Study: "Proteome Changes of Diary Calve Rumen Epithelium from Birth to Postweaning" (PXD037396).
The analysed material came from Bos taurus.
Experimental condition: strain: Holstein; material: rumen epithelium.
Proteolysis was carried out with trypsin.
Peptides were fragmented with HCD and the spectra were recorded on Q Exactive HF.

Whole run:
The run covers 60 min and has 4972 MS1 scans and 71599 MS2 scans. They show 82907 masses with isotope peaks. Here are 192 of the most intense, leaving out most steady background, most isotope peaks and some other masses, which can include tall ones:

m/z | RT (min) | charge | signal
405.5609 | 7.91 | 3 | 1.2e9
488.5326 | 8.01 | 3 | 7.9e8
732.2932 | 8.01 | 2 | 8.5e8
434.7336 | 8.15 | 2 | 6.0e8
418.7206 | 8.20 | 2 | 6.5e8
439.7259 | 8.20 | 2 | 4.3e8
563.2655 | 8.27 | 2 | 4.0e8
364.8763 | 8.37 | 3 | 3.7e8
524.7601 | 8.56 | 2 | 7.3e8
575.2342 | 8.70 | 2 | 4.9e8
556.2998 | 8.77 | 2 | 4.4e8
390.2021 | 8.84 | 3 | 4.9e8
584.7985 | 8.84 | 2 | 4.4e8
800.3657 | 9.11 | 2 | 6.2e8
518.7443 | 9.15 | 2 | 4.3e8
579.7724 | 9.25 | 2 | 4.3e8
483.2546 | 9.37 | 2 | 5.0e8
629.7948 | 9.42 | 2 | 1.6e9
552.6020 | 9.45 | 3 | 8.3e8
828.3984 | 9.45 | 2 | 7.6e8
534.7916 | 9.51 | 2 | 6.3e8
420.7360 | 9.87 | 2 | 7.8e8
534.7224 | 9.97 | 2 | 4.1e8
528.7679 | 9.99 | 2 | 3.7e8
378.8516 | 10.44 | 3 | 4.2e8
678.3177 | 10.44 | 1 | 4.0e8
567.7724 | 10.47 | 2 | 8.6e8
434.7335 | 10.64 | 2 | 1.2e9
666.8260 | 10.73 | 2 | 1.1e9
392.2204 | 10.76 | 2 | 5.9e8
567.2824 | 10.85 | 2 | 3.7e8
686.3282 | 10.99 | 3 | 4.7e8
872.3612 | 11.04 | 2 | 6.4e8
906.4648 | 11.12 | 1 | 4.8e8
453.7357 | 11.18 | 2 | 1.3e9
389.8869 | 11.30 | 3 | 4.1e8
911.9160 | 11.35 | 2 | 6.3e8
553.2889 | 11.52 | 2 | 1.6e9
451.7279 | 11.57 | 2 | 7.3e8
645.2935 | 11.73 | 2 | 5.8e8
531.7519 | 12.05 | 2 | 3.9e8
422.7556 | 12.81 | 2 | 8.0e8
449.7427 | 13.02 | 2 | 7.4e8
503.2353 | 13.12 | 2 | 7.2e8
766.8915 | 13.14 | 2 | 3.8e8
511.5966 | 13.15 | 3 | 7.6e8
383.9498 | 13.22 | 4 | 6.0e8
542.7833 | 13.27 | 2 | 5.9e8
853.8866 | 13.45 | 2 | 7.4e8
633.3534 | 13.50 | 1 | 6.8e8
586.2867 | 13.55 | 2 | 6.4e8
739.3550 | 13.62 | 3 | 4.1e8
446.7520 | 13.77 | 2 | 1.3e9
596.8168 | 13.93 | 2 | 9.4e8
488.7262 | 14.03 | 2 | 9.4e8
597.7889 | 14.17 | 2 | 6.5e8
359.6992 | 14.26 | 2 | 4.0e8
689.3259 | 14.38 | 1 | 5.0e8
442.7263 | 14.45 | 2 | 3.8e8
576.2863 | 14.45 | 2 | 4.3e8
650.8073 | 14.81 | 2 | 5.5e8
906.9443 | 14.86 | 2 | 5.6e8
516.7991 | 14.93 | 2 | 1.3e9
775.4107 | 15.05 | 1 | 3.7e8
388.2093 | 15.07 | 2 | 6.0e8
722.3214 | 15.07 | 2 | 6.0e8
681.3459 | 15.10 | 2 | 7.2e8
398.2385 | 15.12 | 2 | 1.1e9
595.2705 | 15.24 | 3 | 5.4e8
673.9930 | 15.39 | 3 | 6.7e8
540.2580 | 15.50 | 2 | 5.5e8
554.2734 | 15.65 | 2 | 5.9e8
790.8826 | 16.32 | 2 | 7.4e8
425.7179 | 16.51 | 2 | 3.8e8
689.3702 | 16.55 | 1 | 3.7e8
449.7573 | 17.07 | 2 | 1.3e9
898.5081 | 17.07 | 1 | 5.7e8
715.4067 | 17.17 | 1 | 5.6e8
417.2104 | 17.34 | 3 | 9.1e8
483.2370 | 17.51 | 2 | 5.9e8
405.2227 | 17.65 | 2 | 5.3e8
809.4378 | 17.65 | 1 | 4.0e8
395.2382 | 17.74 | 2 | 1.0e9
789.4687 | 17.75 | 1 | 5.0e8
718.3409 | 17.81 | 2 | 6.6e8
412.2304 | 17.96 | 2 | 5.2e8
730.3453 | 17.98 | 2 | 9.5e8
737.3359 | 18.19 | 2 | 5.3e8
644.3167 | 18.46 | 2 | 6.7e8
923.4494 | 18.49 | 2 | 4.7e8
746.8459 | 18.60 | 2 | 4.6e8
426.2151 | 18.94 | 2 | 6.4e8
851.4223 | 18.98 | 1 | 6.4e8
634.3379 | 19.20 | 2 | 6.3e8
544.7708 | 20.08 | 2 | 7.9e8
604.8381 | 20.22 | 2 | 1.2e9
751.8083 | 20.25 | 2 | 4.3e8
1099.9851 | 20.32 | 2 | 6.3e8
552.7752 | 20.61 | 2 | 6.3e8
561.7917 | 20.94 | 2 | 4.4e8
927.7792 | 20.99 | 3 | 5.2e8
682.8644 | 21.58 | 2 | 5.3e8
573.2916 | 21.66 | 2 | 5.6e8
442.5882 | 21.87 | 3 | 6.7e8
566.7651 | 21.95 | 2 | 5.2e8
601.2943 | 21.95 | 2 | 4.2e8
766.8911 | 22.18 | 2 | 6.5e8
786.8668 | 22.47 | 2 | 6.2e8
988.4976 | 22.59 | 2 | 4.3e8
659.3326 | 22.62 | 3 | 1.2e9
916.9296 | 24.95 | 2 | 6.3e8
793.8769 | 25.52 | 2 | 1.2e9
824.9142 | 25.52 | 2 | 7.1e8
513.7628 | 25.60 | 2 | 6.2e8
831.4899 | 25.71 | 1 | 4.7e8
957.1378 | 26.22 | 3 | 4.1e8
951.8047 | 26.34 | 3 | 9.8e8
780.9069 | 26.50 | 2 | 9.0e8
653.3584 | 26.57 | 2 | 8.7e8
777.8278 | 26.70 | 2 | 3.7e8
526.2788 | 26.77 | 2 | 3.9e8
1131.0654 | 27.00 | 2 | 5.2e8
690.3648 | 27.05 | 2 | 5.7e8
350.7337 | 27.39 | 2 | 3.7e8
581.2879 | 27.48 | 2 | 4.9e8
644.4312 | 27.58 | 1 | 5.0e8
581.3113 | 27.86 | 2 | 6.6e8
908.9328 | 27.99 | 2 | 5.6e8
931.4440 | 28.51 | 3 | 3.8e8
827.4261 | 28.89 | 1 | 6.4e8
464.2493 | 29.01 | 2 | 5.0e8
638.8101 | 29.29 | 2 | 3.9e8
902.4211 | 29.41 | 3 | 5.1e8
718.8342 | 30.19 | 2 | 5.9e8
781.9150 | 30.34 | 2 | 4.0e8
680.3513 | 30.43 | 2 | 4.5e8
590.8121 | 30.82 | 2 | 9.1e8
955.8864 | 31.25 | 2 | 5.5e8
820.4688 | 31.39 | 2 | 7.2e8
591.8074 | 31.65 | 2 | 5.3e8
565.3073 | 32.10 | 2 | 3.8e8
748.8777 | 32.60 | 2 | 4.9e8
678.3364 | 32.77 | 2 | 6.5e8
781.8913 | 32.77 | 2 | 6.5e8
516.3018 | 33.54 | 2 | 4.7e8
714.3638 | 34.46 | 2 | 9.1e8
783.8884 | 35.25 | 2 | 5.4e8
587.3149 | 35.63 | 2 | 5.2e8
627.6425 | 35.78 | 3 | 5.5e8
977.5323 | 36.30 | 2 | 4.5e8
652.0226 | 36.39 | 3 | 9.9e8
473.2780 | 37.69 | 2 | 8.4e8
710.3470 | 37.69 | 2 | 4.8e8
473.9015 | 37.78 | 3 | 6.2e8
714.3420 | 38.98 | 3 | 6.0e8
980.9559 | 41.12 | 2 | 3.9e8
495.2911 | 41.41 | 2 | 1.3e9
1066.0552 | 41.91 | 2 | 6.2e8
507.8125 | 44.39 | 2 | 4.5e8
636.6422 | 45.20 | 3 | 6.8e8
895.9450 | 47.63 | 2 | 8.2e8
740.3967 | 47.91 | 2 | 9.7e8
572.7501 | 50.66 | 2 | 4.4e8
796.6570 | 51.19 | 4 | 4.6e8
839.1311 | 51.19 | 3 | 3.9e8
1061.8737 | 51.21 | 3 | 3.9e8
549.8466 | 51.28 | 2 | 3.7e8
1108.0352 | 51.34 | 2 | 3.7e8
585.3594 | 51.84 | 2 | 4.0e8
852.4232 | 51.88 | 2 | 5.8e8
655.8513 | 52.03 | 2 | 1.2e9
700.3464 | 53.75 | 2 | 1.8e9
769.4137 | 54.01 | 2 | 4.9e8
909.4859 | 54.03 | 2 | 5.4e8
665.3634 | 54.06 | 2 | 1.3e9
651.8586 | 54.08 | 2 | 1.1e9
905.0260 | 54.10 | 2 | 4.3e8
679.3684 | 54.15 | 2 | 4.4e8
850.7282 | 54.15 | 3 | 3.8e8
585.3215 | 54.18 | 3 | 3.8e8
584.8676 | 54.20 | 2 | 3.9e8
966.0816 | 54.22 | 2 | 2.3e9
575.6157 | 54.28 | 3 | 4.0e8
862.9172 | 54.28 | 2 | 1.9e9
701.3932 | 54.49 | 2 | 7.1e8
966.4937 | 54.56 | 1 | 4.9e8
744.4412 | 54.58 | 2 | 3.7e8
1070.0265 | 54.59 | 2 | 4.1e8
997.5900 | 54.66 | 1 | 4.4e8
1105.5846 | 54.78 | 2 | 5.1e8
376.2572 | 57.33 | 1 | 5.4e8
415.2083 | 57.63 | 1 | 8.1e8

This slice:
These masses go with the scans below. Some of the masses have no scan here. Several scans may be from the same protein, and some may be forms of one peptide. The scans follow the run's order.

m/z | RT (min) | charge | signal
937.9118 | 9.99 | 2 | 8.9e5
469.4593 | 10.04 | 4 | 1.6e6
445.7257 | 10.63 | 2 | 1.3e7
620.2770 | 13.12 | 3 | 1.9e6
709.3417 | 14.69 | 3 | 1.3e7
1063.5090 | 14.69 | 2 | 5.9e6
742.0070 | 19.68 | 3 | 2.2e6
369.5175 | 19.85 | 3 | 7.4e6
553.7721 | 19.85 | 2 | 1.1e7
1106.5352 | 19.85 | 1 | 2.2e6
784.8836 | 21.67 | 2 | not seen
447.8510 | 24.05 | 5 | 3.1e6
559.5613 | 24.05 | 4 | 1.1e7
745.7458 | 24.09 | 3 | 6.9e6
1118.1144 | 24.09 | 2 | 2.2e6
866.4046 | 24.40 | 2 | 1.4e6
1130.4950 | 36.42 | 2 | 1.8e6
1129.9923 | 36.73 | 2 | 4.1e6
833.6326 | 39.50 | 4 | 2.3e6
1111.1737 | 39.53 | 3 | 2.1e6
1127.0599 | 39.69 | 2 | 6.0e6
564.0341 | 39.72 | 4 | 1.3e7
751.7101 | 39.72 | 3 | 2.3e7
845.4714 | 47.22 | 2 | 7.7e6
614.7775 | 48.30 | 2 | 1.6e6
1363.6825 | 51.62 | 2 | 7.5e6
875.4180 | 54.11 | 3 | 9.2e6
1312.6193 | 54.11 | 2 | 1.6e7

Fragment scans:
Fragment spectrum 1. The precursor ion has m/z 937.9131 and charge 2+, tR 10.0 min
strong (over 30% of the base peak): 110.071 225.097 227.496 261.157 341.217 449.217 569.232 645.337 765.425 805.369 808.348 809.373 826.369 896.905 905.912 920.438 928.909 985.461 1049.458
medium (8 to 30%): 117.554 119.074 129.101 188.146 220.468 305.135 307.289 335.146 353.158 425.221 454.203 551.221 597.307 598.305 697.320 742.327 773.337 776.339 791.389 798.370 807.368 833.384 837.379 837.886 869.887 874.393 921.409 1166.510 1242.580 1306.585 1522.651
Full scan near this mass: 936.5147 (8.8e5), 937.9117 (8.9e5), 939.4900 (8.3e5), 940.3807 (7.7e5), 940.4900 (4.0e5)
Peak labels:
ion	m/z
y2 +NK	261.157
y4 +GM	449.217
y6 +PV	645.337
y7 +C(+57.02)	805.369
y9 +PM(+15.99)	1049.458
y11 +KE	1306.585
y13 +TD	1522.651
b2 +HS	225.097
b3 +Q	353.158
b4 +T	454.203
b5 +D	569.232
b6 +K	697.320
b7 +E	826.369
b13²⁺	742.327
y1-H2O	129.101
y9-CH4SO	985.461
b3-H2O	335.146
b5-H2O	551.221
b7-H2O	808.348
a7	798.370
prec-CH4SO²⁺	905.912
prec-H2O²⁺	928.909
immonium H	110.071
Interpretation: HSQTDKEPM(+15.99)C(+57.02)PVGMNK
Reliability: very high, 99%
Protein: Collagen type IV alpha 2 chain (COL4A2, F1N7Q7)

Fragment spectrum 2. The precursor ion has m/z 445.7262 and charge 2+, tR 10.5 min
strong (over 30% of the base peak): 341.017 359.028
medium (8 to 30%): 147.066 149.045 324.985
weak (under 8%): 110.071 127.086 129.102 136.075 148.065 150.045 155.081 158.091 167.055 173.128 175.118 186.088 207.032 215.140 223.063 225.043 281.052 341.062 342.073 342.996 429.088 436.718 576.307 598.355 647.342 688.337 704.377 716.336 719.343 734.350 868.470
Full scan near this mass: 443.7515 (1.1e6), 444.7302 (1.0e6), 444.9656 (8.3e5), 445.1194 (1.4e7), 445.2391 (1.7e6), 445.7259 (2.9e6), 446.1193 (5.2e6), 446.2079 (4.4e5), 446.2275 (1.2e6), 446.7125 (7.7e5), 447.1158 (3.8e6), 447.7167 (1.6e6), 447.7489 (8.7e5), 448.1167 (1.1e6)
Peak labels: no ion series assigned
Interpretation: no peptide assigned

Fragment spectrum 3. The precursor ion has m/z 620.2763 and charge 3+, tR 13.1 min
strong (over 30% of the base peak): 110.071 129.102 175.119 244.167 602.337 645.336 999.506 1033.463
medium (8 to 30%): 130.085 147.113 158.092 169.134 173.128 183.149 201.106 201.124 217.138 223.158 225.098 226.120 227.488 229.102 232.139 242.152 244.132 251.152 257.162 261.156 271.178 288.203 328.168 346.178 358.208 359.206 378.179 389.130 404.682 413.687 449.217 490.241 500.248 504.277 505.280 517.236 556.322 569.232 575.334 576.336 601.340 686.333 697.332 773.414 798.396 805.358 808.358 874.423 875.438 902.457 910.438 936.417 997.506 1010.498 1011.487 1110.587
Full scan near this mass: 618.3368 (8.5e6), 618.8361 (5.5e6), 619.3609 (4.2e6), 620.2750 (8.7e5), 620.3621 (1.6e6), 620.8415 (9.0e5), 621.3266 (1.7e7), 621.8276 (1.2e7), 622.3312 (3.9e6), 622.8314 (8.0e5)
Compared with scan 1, this peptide measures about 16.00 Da lighter. Shared peaks include scan 1's b2, b5, b6, y2, y4 and y6. Moved by the same mass: that scan's y9 to 1033.463.
Peak labels:
ion	m/z
y1 +K	147.113
y2 +N	261.156
y4 +GM	449.217
y6 +PV	645.336
y8 +MC(+57.02)	936.417
y9 +P	1033.463
y9²⁺	517.236
b2 +HS	225.098
b5 +QTD	569.232
b6 +K	697.332
b7²⁺ +E	413.687
y1-H2O	129.102
y1-NH3	130.085
y2-NH3	244.132
b7-H2O	808.358
b7-H2O²⁺	404.682
int PMC(+57.02)	389.130
immonium H	110.071
Interpretation: HSQTDKEPMC(+57.02)PVGMNK
Reliability: very high, 99%
Protein: Collagen type IV alpha 2 chain (COL4A2, F1N7Q7)

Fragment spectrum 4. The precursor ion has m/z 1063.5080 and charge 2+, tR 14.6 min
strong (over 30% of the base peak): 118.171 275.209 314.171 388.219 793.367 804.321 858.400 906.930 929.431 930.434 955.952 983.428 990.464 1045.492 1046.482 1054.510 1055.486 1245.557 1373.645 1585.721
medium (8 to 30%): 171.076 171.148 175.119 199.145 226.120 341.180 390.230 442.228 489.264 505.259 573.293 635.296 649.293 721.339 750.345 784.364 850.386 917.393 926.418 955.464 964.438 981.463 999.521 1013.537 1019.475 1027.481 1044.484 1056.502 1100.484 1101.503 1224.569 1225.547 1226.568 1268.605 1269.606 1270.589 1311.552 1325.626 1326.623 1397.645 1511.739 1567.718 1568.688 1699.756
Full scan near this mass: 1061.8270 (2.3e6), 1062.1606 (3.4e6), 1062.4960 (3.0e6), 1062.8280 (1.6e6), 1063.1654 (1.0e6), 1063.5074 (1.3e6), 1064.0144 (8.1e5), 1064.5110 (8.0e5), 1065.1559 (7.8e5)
Peak labels:
ion	m/z
y2 +KK	275.209
y3 +D	390.230
y4 +D	505.259
y6 +TD	721.339
y7 +H	858.400
y10 +NC(+57.02)I	1245.557
y11 +K	1373.645
y13 +PD	1585.721
y13²⁺	793.367
y14 +N	1699.756
y14²⁺	850.386
y15²⁺ +L	906.930
y16²⁺ +D	964.438
b2 +VV	199.145
b3 +D	314.171
b16²⁺	926.418
b17²⁺ +K	990.464
y13-H2O	1567.718
y13-NH3	1568.688
y13-H2O²⁺	784.364
b9-H2O²⁺	489.264
b16-H2O²⁺	917.393
b17-H2O²⁺	981.463
a2	171.148
prec-H2O²⁺	1054.510
int PDK	341.180
int VDLN	442.228
Interpretation: VVDLNPDKNC(+57.02)IHTDDDKK
Reliability: very high, 99%
Protein: Sulfide:quinone oxidoreductase, mitochondrial (SQOR, F1MKF8)

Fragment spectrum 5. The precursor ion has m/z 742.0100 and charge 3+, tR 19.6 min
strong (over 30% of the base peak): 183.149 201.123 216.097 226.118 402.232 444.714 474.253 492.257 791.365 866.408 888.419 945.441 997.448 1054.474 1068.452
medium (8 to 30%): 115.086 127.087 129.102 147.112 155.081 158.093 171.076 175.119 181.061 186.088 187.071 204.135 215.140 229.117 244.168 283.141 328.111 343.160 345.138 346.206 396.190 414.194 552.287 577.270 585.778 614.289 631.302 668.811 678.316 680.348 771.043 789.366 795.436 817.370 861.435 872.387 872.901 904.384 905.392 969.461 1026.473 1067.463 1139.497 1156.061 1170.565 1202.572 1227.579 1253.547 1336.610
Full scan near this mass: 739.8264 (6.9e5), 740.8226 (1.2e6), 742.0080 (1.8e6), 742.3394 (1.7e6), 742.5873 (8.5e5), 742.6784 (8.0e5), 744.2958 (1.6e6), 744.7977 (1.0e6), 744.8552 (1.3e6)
Peak labels:
ion	m/z
y1 +R	175.119
y4 +P(+15.99)GF	492.257
y6 +GE	678.316
y7 +P(+15.99)	791.365
y7²⁺	396.190
y8 +P	888.419
y8²⁺	444.714
y9 +G	945.441
y11 +PQ	1170.565
y11²⁺	585.778
y12 +G	1227.579
y12²⁺	614.289
y17²⁺	872.387
b6	552.287
b7 +Q	680.348
b9 +GE	866.408
b10 +M	997.448
b11 +G	1054.474
b14 +PQG	1336.610
b14²⁺	668.811
y1-NH3	158.093
y11-NH3²⁺	577.270
a10	969.461
a11	1026.473
int GP-CO	127.087
int GP	155.081
int P(+15.99)G	171.076
int QG	186.088
int GE	187.071
int PQ	226.118
int GPQ	283.141
Interpretation: RGPP(+15.99)GAQGEMGPQGPP(+15.99)GEP(+15.99)GFR
Reliability: moderate, 70%
Runners-up: another sequence or form - very low, 30%
Protein: Collagen type IV alpha 2 chain (COL4A2, F1N7Q7), if the peptide is right

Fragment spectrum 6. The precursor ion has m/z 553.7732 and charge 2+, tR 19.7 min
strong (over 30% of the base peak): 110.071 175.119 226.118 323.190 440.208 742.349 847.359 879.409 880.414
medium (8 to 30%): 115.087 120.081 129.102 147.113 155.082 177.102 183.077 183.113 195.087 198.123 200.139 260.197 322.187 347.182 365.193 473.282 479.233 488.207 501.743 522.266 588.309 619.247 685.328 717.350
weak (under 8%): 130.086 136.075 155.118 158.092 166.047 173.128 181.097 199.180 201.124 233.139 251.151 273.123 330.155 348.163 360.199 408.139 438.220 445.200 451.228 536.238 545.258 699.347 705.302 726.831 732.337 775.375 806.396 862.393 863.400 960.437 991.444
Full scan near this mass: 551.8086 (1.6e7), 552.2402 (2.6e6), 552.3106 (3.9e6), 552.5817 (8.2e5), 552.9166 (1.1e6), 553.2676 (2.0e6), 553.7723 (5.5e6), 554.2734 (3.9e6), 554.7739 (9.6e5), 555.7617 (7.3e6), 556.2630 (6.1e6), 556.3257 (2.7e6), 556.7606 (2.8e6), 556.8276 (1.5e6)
Peak labels:
ion	m/z
y1 +R	175.119
y4 +FAE	522.266
y5 +Y	685.328
y6 +G	742.349
y7 +H	879.409
y7²⁺	440.208
b3 +NLH	365.193
y1-NH3	158.092
b3-H2O	347.182
b3-NH3	348.163
a2	200.139
prec-NH3²⁺	545.258
immonium H	110.071
immonium F	120.081
immonium Y	136.075
Interpretation: NLHGYFAER
Reliability: very high, 99%
Protein: Annexin A8 (ANXA8, Q95L54)

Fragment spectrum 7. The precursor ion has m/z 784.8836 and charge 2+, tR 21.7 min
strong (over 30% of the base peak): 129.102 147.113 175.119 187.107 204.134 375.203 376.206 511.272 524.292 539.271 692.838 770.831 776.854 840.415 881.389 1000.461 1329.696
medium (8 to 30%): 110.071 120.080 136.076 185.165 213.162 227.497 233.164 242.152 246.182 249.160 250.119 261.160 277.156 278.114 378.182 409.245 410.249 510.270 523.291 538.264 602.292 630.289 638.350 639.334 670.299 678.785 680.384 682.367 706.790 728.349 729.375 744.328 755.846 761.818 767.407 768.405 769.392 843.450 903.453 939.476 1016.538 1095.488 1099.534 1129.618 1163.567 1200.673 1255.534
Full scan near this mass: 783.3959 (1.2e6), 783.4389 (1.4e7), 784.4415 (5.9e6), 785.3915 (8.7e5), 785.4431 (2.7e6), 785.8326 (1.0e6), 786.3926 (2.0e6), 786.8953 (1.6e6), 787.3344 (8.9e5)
Peak labels:
ion	m/z
y1 +K	147.113
y2 +G	204.134
y6	670.299
y8 +GI	840.415
y9 +V	939.476
y11 +SH	1163.567
y13²⁺ +YE	728.349
b2 +IY	277.156
b5 +ESH	630.289
y1-H2O	129.102
y2-NH3	187.107
a2	249.160
a5	602.292
immonium H	110.071
immonium Y	136.076
Interpretation: IYESHVGISSYEGK
Reliability: very high, 99%
Protein: 1,4-alpha-glucan-branching enzyme (GBE1, A0A3Q1MPG8)

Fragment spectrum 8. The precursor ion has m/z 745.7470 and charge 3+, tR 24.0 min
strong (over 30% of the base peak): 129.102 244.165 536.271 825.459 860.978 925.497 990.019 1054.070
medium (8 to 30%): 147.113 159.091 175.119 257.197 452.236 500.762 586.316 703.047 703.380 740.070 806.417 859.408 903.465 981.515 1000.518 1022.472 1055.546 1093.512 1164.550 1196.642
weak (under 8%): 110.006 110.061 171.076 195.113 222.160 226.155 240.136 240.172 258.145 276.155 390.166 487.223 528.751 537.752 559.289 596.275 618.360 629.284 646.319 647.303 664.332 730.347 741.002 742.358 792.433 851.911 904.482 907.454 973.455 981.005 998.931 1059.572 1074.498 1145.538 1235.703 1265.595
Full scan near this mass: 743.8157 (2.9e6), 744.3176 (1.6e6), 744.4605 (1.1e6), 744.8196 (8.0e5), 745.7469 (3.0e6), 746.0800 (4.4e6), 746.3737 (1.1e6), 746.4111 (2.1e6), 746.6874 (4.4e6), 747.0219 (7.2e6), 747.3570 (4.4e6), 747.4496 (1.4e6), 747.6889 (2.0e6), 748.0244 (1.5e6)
Peak labels:
ion	m/z
y1 +R	175.119
y6	596.275
y8 +PI	806.417
y9 +P	903.465
y9²⁺	452.236
y10 +P	1000.518
y10²⁺	500.762
y12 +PV	1196.642
y16²⁺	825.459
y17²⁺ +A	860.978
y18²⁺ +E	925.497
y19²⁺ +E	990.019
y20²⁺ +K	1054.070
y20³⁺	703.047
b2 +KK	257.197
b2²⁺	129.102
b4²⁺ +EE	258.145
b5 +A	586.316
b11	1235.703
b11²⁺	618.360
y19-H2O²⁺	981.005
y19-NH3²⁺	981.515
b2-NH3	240.172
prec-NH3³⁺	740.070
int PP	195.113
y20³⁺ isotope	703.380
Interpretation: KKEEAPSLRPVPPPISGGGYR
Reliability: very high, 99%
Protein: Fibrinogen beta chain (FGB, P02676)
Probable co-eluting peptide: KLGEMWNNTAADDKQPYEK (3+), giving y1 147.113, y2 276.155, y4 536.271, b5 559.289, y5 664.332, b7 859.408, y7 907.454, b8 973.455, y8 1022.472, b9 1074.498, y9 1093.512, b10 1145.538, y10 1164.550, y11 1265.595

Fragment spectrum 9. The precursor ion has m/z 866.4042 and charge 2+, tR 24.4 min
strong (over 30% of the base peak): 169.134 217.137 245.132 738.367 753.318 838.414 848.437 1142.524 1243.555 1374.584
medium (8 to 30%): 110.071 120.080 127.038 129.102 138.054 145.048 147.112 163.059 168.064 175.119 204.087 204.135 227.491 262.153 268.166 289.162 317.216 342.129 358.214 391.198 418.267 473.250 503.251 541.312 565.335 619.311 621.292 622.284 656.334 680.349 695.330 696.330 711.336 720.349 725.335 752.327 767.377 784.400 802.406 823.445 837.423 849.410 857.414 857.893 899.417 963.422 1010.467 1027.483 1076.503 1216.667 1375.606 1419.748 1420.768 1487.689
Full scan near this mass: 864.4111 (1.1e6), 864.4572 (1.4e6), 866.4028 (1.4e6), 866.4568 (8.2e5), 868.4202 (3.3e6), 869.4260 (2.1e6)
Peak labels:
ion	m/z
y1 +K	147.112
y5	541.312
y6 +D	656.334
y7 +Q	784.400
y8 +D	899.417
y9 +Q	1027.483
y10 +D	1142.524
y11 +T	1243.555
y11²⁺	622.284
y12 +M	1374.584
y13 +I	1487.689
b2 +IM	245.132
b3 +I	358.214
y1-H2O	129.102
y7-NH3	767.377
y9-NH3	1010.467
a2	217.137
prec-H2O²⁺	857.414
prec-NH3²⁺	857.893
immonium H	110.071
Interpretation: IMIMTDQDQDGSHIK
Reliability: very high, 99%
Protein: DNA topoisomerase 2 (TOP2B, A0AAA9T1Q6)

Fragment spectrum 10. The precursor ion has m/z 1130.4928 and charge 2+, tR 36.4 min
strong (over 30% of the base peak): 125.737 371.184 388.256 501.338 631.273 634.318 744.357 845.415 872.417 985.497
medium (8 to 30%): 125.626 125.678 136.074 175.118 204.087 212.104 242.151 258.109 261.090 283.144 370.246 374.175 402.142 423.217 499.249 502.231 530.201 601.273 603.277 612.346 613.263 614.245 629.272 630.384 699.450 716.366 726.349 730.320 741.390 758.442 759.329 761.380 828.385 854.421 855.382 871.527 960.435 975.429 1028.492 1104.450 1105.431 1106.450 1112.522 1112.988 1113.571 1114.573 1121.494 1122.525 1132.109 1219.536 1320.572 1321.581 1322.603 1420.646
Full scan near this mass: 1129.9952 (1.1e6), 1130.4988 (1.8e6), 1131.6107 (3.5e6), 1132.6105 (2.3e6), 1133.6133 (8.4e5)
Peak labels:
ion	m/z
y3 +FEK	423.217
y5 +PN	634.318
y7 +PN	845.415
y8 +D	960.435
y10 +C(+57.02)V	1219.536
y11 +T	1320.572
y7-NH3	828.385
y10-H2O²⁺	601.273
a2	283.144
prec-NH3²⁺	1121.494
immonium Y	136.074
y11 isotope	1321.581
Interpretation: FYPSGC(+57.02)QVTC(+57.02)VDPNPNFEK at M+1
Reliability: low, 60%
Runners-up: FYPSGC(+57.02)Q(+0.98)VTC(+57.02)VDPNPNFEK - very low, 25%; another sequence or form - very low, 15%
Protein: Methyltransferase like 7A (METTL7A, Q3MHK8)

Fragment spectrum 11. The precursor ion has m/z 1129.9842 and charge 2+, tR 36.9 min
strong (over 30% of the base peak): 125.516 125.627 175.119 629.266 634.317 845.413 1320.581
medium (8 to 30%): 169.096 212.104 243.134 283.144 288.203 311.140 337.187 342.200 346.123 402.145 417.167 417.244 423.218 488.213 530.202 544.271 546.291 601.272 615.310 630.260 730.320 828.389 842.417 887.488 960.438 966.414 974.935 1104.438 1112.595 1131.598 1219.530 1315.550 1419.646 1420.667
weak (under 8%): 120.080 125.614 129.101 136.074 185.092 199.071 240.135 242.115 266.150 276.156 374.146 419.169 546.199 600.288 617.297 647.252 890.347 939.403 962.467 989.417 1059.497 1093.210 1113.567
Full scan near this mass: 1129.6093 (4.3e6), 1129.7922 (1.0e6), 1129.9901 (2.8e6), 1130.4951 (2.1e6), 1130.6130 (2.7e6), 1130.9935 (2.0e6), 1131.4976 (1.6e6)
Peak labels:
ion	m/z
y2 +EK	276.156
y3 +F	423.218
y5 +PN	634.317
y7 +PN	845.413
y8 +D	960.438
y9 +V	1059.497
y10 +C(+57.02)	1219.530
y11 +T	1320.581
y12 +V	1419.646
y17²⁺	974.935
b2 +FY	311.140
b8	939.403
y1-H2O	129.101
y5-NH3	617.297
y7-NH3	828.389
y10-H2O²⁺	601.272
y17-NH3²⁺	966.414
a2	283.144
int PSG	242.115
int PSGC(+57.02)	402.145
int PNFE	488.213
int PSGC(+57.02)Q	530.202
int PSGC(+57.02)QV	629.266
immonium F	120.080
immonium Y	136.074
Interpretation: FYPSGC(+57.02)QVTC(+57.02)VDPNPNFEK
Reliability: high, 90%
Protein: Methyltransferase like 7A (METTL7A, Q3MHK8)

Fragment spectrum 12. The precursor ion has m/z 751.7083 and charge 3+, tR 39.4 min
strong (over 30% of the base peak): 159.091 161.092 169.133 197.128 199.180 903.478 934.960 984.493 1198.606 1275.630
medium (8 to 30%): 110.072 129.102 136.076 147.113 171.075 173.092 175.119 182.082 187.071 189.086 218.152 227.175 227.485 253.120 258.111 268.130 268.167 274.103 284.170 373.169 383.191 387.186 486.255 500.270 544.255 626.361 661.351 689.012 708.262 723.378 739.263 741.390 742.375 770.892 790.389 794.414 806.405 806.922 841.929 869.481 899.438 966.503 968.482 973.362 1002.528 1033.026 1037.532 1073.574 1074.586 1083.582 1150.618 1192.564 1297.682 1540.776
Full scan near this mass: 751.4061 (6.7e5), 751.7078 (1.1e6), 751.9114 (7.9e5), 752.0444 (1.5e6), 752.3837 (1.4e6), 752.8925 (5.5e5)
Peak labels:
ion	m/z
y1 +K	147.113
y2 +H	284.170
y5 +TLQ	626.361
y6 +D	741.390
y7 +K	869.481
y8 +D	984.493
y9 +V	1083.582
y10 +D	1198.606
y11 +V	1297.682
y12²⁺ +W	742.375
y13 +G	1540.776
y13²⁺	770.892
y14²⁺ +A	806.405
y15²⁺ +A	841.929
y16²⁺ +D	899.438
y17²⁺ +A	934.960
y19²⁺ +PV	1033.026
y19³⁺	689.012
b2 +TS	189.086
y1-H2O	129.102
y6-H2O	723.378
y8-H2O	966.503
b2-H2O	171.075
b3-H2O	268.130
a2	161.092
int PV-CO	169.133
int AD	187.071
int PV	197.128
int PVA	268.167
int PVAD	383.191
immonium H	110.072
immonium W	159.091
Interpretation: TSPVADAAGWVDVDKDTLQHK
Reliability: very high, 99%
Protein: Sulfide:quinone oxidoreductase, mitochondrial (SQOR, F1MKF8)
Probable co-eluting peptide: LLSDAVLESDAAVAK (2+), giving b2 227.175, b5 500.270, y7 661.351, y8 790.389, y9 903.478

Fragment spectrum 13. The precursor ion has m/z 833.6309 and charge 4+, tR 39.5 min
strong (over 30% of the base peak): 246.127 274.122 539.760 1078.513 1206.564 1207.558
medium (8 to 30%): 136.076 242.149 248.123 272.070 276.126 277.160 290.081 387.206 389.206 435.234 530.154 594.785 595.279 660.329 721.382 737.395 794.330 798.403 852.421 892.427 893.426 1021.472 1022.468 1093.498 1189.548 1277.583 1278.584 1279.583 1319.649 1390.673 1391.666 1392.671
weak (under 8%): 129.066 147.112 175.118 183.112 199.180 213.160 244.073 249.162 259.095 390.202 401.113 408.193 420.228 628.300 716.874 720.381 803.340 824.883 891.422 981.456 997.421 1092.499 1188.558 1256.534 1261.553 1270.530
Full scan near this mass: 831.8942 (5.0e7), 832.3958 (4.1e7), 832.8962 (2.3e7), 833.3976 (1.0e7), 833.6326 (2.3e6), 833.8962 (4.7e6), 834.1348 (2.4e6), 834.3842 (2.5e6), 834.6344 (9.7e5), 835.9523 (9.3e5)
Peak labels:
ion	m/z
y1 +R	175.118
y3 +PY	435.234
y6 +SSK	737.395
y7 +D	852.421
y8 +E	981.456
y9 +P	1078.513
y9²⁺	539.760
y10 +Q	1206.564
y11 +I	1319.649
y11²⁺	660.329
y12²⁺ +L	716.874
y13²⁺ +Y	798.403
y17²⁺	1022.468
y22²⁺	1279.583
y24²⁺ +II	1392.671
b2 +EC(+57.02)	290.081
b14²⁺	803.340
y6-NH3	720.381
y10-H2O	1188.558
y10-NH3	1189.548
y10-H2O²⁺	594.785
y10-NH3²⁺	595.279
b2-H2O	272.070
b3-H2O	401.113
b4-H2O	530.154
b11-H2O	1270.530
b14-H2O²⁺	794.330
int IQ	242.149
int MYL	408.193
immonium Y	136.076
y10 isotope	1207.558
Interpretation: EC(+57.02)EEIIRN(+0.98)GGETSEMYLIQPEDSSKPYR
Reliability: high, 90%
Protein: a variant or close relative of Fibrinogen beta chain (FGB, P02676)

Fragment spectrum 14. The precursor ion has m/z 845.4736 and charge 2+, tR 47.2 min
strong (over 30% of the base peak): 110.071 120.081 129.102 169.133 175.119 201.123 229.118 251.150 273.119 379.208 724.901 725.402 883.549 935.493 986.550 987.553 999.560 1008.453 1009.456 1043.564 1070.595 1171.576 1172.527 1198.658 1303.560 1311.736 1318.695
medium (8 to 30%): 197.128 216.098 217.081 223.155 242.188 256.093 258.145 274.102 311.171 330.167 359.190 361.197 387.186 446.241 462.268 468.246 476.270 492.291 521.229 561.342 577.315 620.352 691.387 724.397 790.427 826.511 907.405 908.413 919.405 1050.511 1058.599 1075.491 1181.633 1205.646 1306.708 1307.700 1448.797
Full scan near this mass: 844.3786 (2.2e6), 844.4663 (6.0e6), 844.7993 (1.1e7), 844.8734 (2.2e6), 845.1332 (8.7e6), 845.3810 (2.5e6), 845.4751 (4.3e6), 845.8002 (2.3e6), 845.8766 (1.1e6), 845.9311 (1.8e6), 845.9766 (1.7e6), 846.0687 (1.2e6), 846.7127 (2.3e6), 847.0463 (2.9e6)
Peak labels:
ion	m/z
y1 +R	175.119
y8	999.560
y9 +A	1070.595
y10 +Q	1198.658
y11 +L	1311.736
y12 +H	1448.797
y12²⁺	724.901
b3 +LQH	379.208
b4 +L	492.291
b5 +Q	620.352
b6 +A	691.387
y10-NH3	1181.633
b3-H2O	361.197
immonium H	110.071
y12²⁺ isotope	725.402
Interpretation: LQHLQAPLSWELVR
Reliability: high, 90%
Protein: Methyltransferase like 7A (METTL7A, Q3MHK8)

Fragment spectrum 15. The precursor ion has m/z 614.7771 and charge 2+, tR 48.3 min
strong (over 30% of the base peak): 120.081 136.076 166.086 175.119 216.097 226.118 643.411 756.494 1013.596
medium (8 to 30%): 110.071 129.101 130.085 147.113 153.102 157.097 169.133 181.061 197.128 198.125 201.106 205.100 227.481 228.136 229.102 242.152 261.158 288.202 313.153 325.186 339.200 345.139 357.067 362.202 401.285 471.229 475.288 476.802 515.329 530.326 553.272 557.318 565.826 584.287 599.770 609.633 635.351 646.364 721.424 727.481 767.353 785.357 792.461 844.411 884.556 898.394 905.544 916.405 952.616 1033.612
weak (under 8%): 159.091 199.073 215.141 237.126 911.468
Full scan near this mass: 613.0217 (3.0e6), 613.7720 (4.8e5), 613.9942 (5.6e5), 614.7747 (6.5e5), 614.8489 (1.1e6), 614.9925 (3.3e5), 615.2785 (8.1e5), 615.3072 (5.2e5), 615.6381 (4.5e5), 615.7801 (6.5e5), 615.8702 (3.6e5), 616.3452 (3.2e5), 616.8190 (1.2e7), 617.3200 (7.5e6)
Peak labels:
ion	m/z
y1 +F	166.086
y2 +F	313.153
b5	584.287
b7 +NS	785.357
b8 +M	916.405
b7-H2O	767.353
b8-H2O	898.394
a2	205.100
immonium H	110.071
immonium F	120.081
Interpretation: TMTIHNSMFF
Reliability: moderate, 70%
Runners-up: another sequence or form - very low, 30%
Protein: Fibrinogen beta chain (FGB, P02676), if the peptide is right

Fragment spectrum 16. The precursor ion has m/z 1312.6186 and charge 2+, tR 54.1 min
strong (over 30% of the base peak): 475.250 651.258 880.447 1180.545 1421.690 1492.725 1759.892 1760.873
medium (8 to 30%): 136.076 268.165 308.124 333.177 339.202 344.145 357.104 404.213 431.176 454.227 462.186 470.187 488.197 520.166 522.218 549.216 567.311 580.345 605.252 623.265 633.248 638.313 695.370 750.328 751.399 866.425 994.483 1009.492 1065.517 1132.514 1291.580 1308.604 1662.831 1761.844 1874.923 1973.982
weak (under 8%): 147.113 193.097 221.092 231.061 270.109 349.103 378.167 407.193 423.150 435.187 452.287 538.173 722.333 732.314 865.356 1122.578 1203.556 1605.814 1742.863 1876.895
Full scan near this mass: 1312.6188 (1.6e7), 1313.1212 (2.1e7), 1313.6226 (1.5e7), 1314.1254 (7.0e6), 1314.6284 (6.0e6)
Peak labels:
ion	m/z
y1 +K	147.113
y3 +GE	333.177
y4 +A	404.213
y5 +A	475.250
y6 +Y	638.313
y7 +L	751.399
y8 +D	866.425
y9 +Q	994.483
y10 +A	1065.517
y11 +D	1180.545
y12 +Q	1308.604
y13 +L	1421.690
y14 +A	1492.725
y15 +L	1605.814
y16 +G	1662.831
y17 +P	1759.892
y17²⁺	880.447
y18 +D	1874.923
y19 +V	1973.982
b2 +DD	231.061
b3 +L	344.145
b4 +S	431.176
b5 +G	488.197
b6 +Y	651.258
b7 +V	750.328
b8 +D	865.356
b11 +PGL	1132.514
b12 +A	1203.556
y12-NH3	1291.580
y17-NH3	1742.863
b5-H2O	470.187
b6-H2O	633.248
b7-H2O	732.314
a6	623.265
a7	722.333
int GY-CO	193.097
int GY	221.092
int PGL	268.165
int DPG	270.109
int SGY	308.124
int PGLA	339.202
int YVD	378.167
int SGYV	407.193
int GYVD	435.187
int PGLAL	452.287
int PGLALQ	580.345
immonium Y	136.076
Interpretation: DDLSGYVDPGLALQDAQDLYAAGEK
Reliability: very high, 99%
Protein: Annexin A8 (ANXA8, Q95L54)

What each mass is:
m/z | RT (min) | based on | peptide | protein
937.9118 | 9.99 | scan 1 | HSQTDKEPM(+15.99)C(+57.02)PVGMNK | COL4A2
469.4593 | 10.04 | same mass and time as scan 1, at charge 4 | HSQTDKEPM(+15.99)C(+57.02)PVGMNK | COL4A2
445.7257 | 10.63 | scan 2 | unknown | -
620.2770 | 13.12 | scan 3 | HSQTDKEPMC(+57.02)PVGMNK | COL4A2
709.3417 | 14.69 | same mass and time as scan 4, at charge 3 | VVDLNPDKNC(+57.02)IHTDDDKK | SQOR
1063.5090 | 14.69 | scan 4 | VVDLNPDKNC(+57.02)IHTDDDKK | SQOR
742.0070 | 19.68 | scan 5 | RGPP(+15.99)GAQGEMGPQGPP(+15.99)GEP(+15.99)GFR (uncertain) | COL4A2, if the peptide is right
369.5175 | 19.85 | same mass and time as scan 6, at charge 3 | NLHGYFAER | ANXA8
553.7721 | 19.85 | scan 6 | NLHGYFAER | ANXA8
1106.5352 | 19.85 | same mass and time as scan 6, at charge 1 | NLHGYFAER | ANXA8
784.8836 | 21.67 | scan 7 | IYESHVGISSYEGK | GBE1
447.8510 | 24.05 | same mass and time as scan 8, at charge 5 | KKEEAPSLRPVPPPISGGGYR | FGB
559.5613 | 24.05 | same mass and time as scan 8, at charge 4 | KKEEAPSLRPVPPPISGGGYR | FGB
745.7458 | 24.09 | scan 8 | KKEEAPSLRPVPPPISGGGYR | FGB
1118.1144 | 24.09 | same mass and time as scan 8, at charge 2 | KKEEAPSLRPVPPPISGGGYR | FGB
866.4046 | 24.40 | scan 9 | IMIMTDQDQDGSHIK | TOP2B
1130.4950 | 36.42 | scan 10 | FYPSGC(+57.02)QVTC(+57.02)VDPNPNFEK at M+1 (uncertain) | METTL7A
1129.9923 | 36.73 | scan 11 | FYPSGC(+57.02)QVTC(+57.02)VDPNPNFEK | METTL7A
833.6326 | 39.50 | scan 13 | EC(+57.02)EEIIRN(+0.98)GGETSEMYLIQPEDSSKPYR | a variant or close relative of FGB
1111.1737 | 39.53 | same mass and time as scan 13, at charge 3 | EC(+57.02)EEIIRN(+0.98)GGETSEMYLIQPEDSSKPYR | a variant or close relative of FGB
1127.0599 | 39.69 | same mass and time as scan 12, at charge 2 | TSPVADAAGWVDVDKDTLQHK | SQOR
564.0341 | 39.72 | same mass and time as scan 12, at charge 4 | TSPVADAAGWVDVDKDTLQHK | SQOR
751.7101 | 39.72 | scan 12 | TSPVADAAGWVDVDKDTLQHK | SQOR
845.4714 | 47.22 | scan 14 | LQHLQAPLSWELVR | METTL7A
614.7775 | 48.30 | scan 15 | TMTIHNSMFF (uncertain) | FGB, if the peptide is right
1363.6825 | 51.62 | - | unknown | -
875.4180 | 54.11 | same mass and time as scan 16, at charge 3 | DDLSGYVDPGLALQDAQDLYAAGEK | ANXA8
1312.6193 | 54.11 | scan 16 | DDLSGYVDPGLALQDAQDLYAAGEK | ANXA8

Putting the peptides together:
- Scans 4 and 12: 2 peptides of Sulfide:quinone oxidoreductase, mitochondrial (SQOR, F1MKF8). These scans cover residues 118-135 and 306-326 of its 450 residues.
- Scans 6 and 16: 2 peptides of Annexin A8 (ANXA8, Q95L54). These scans cover residues 168-192 and 253-261 of its 327 residues.
- Scans 8 and 13: 2 peptides of Fibrinogen beta chain (FGB, P02676) or of its close relatives. Scan 15 may belong here too.
- Scans 10, 11 and 14: 2 peptides of Methyltransferase like 7A (METTL7A, Q3MHK8). These scans cover residues 87-105 and 222-235 of its 244 residues.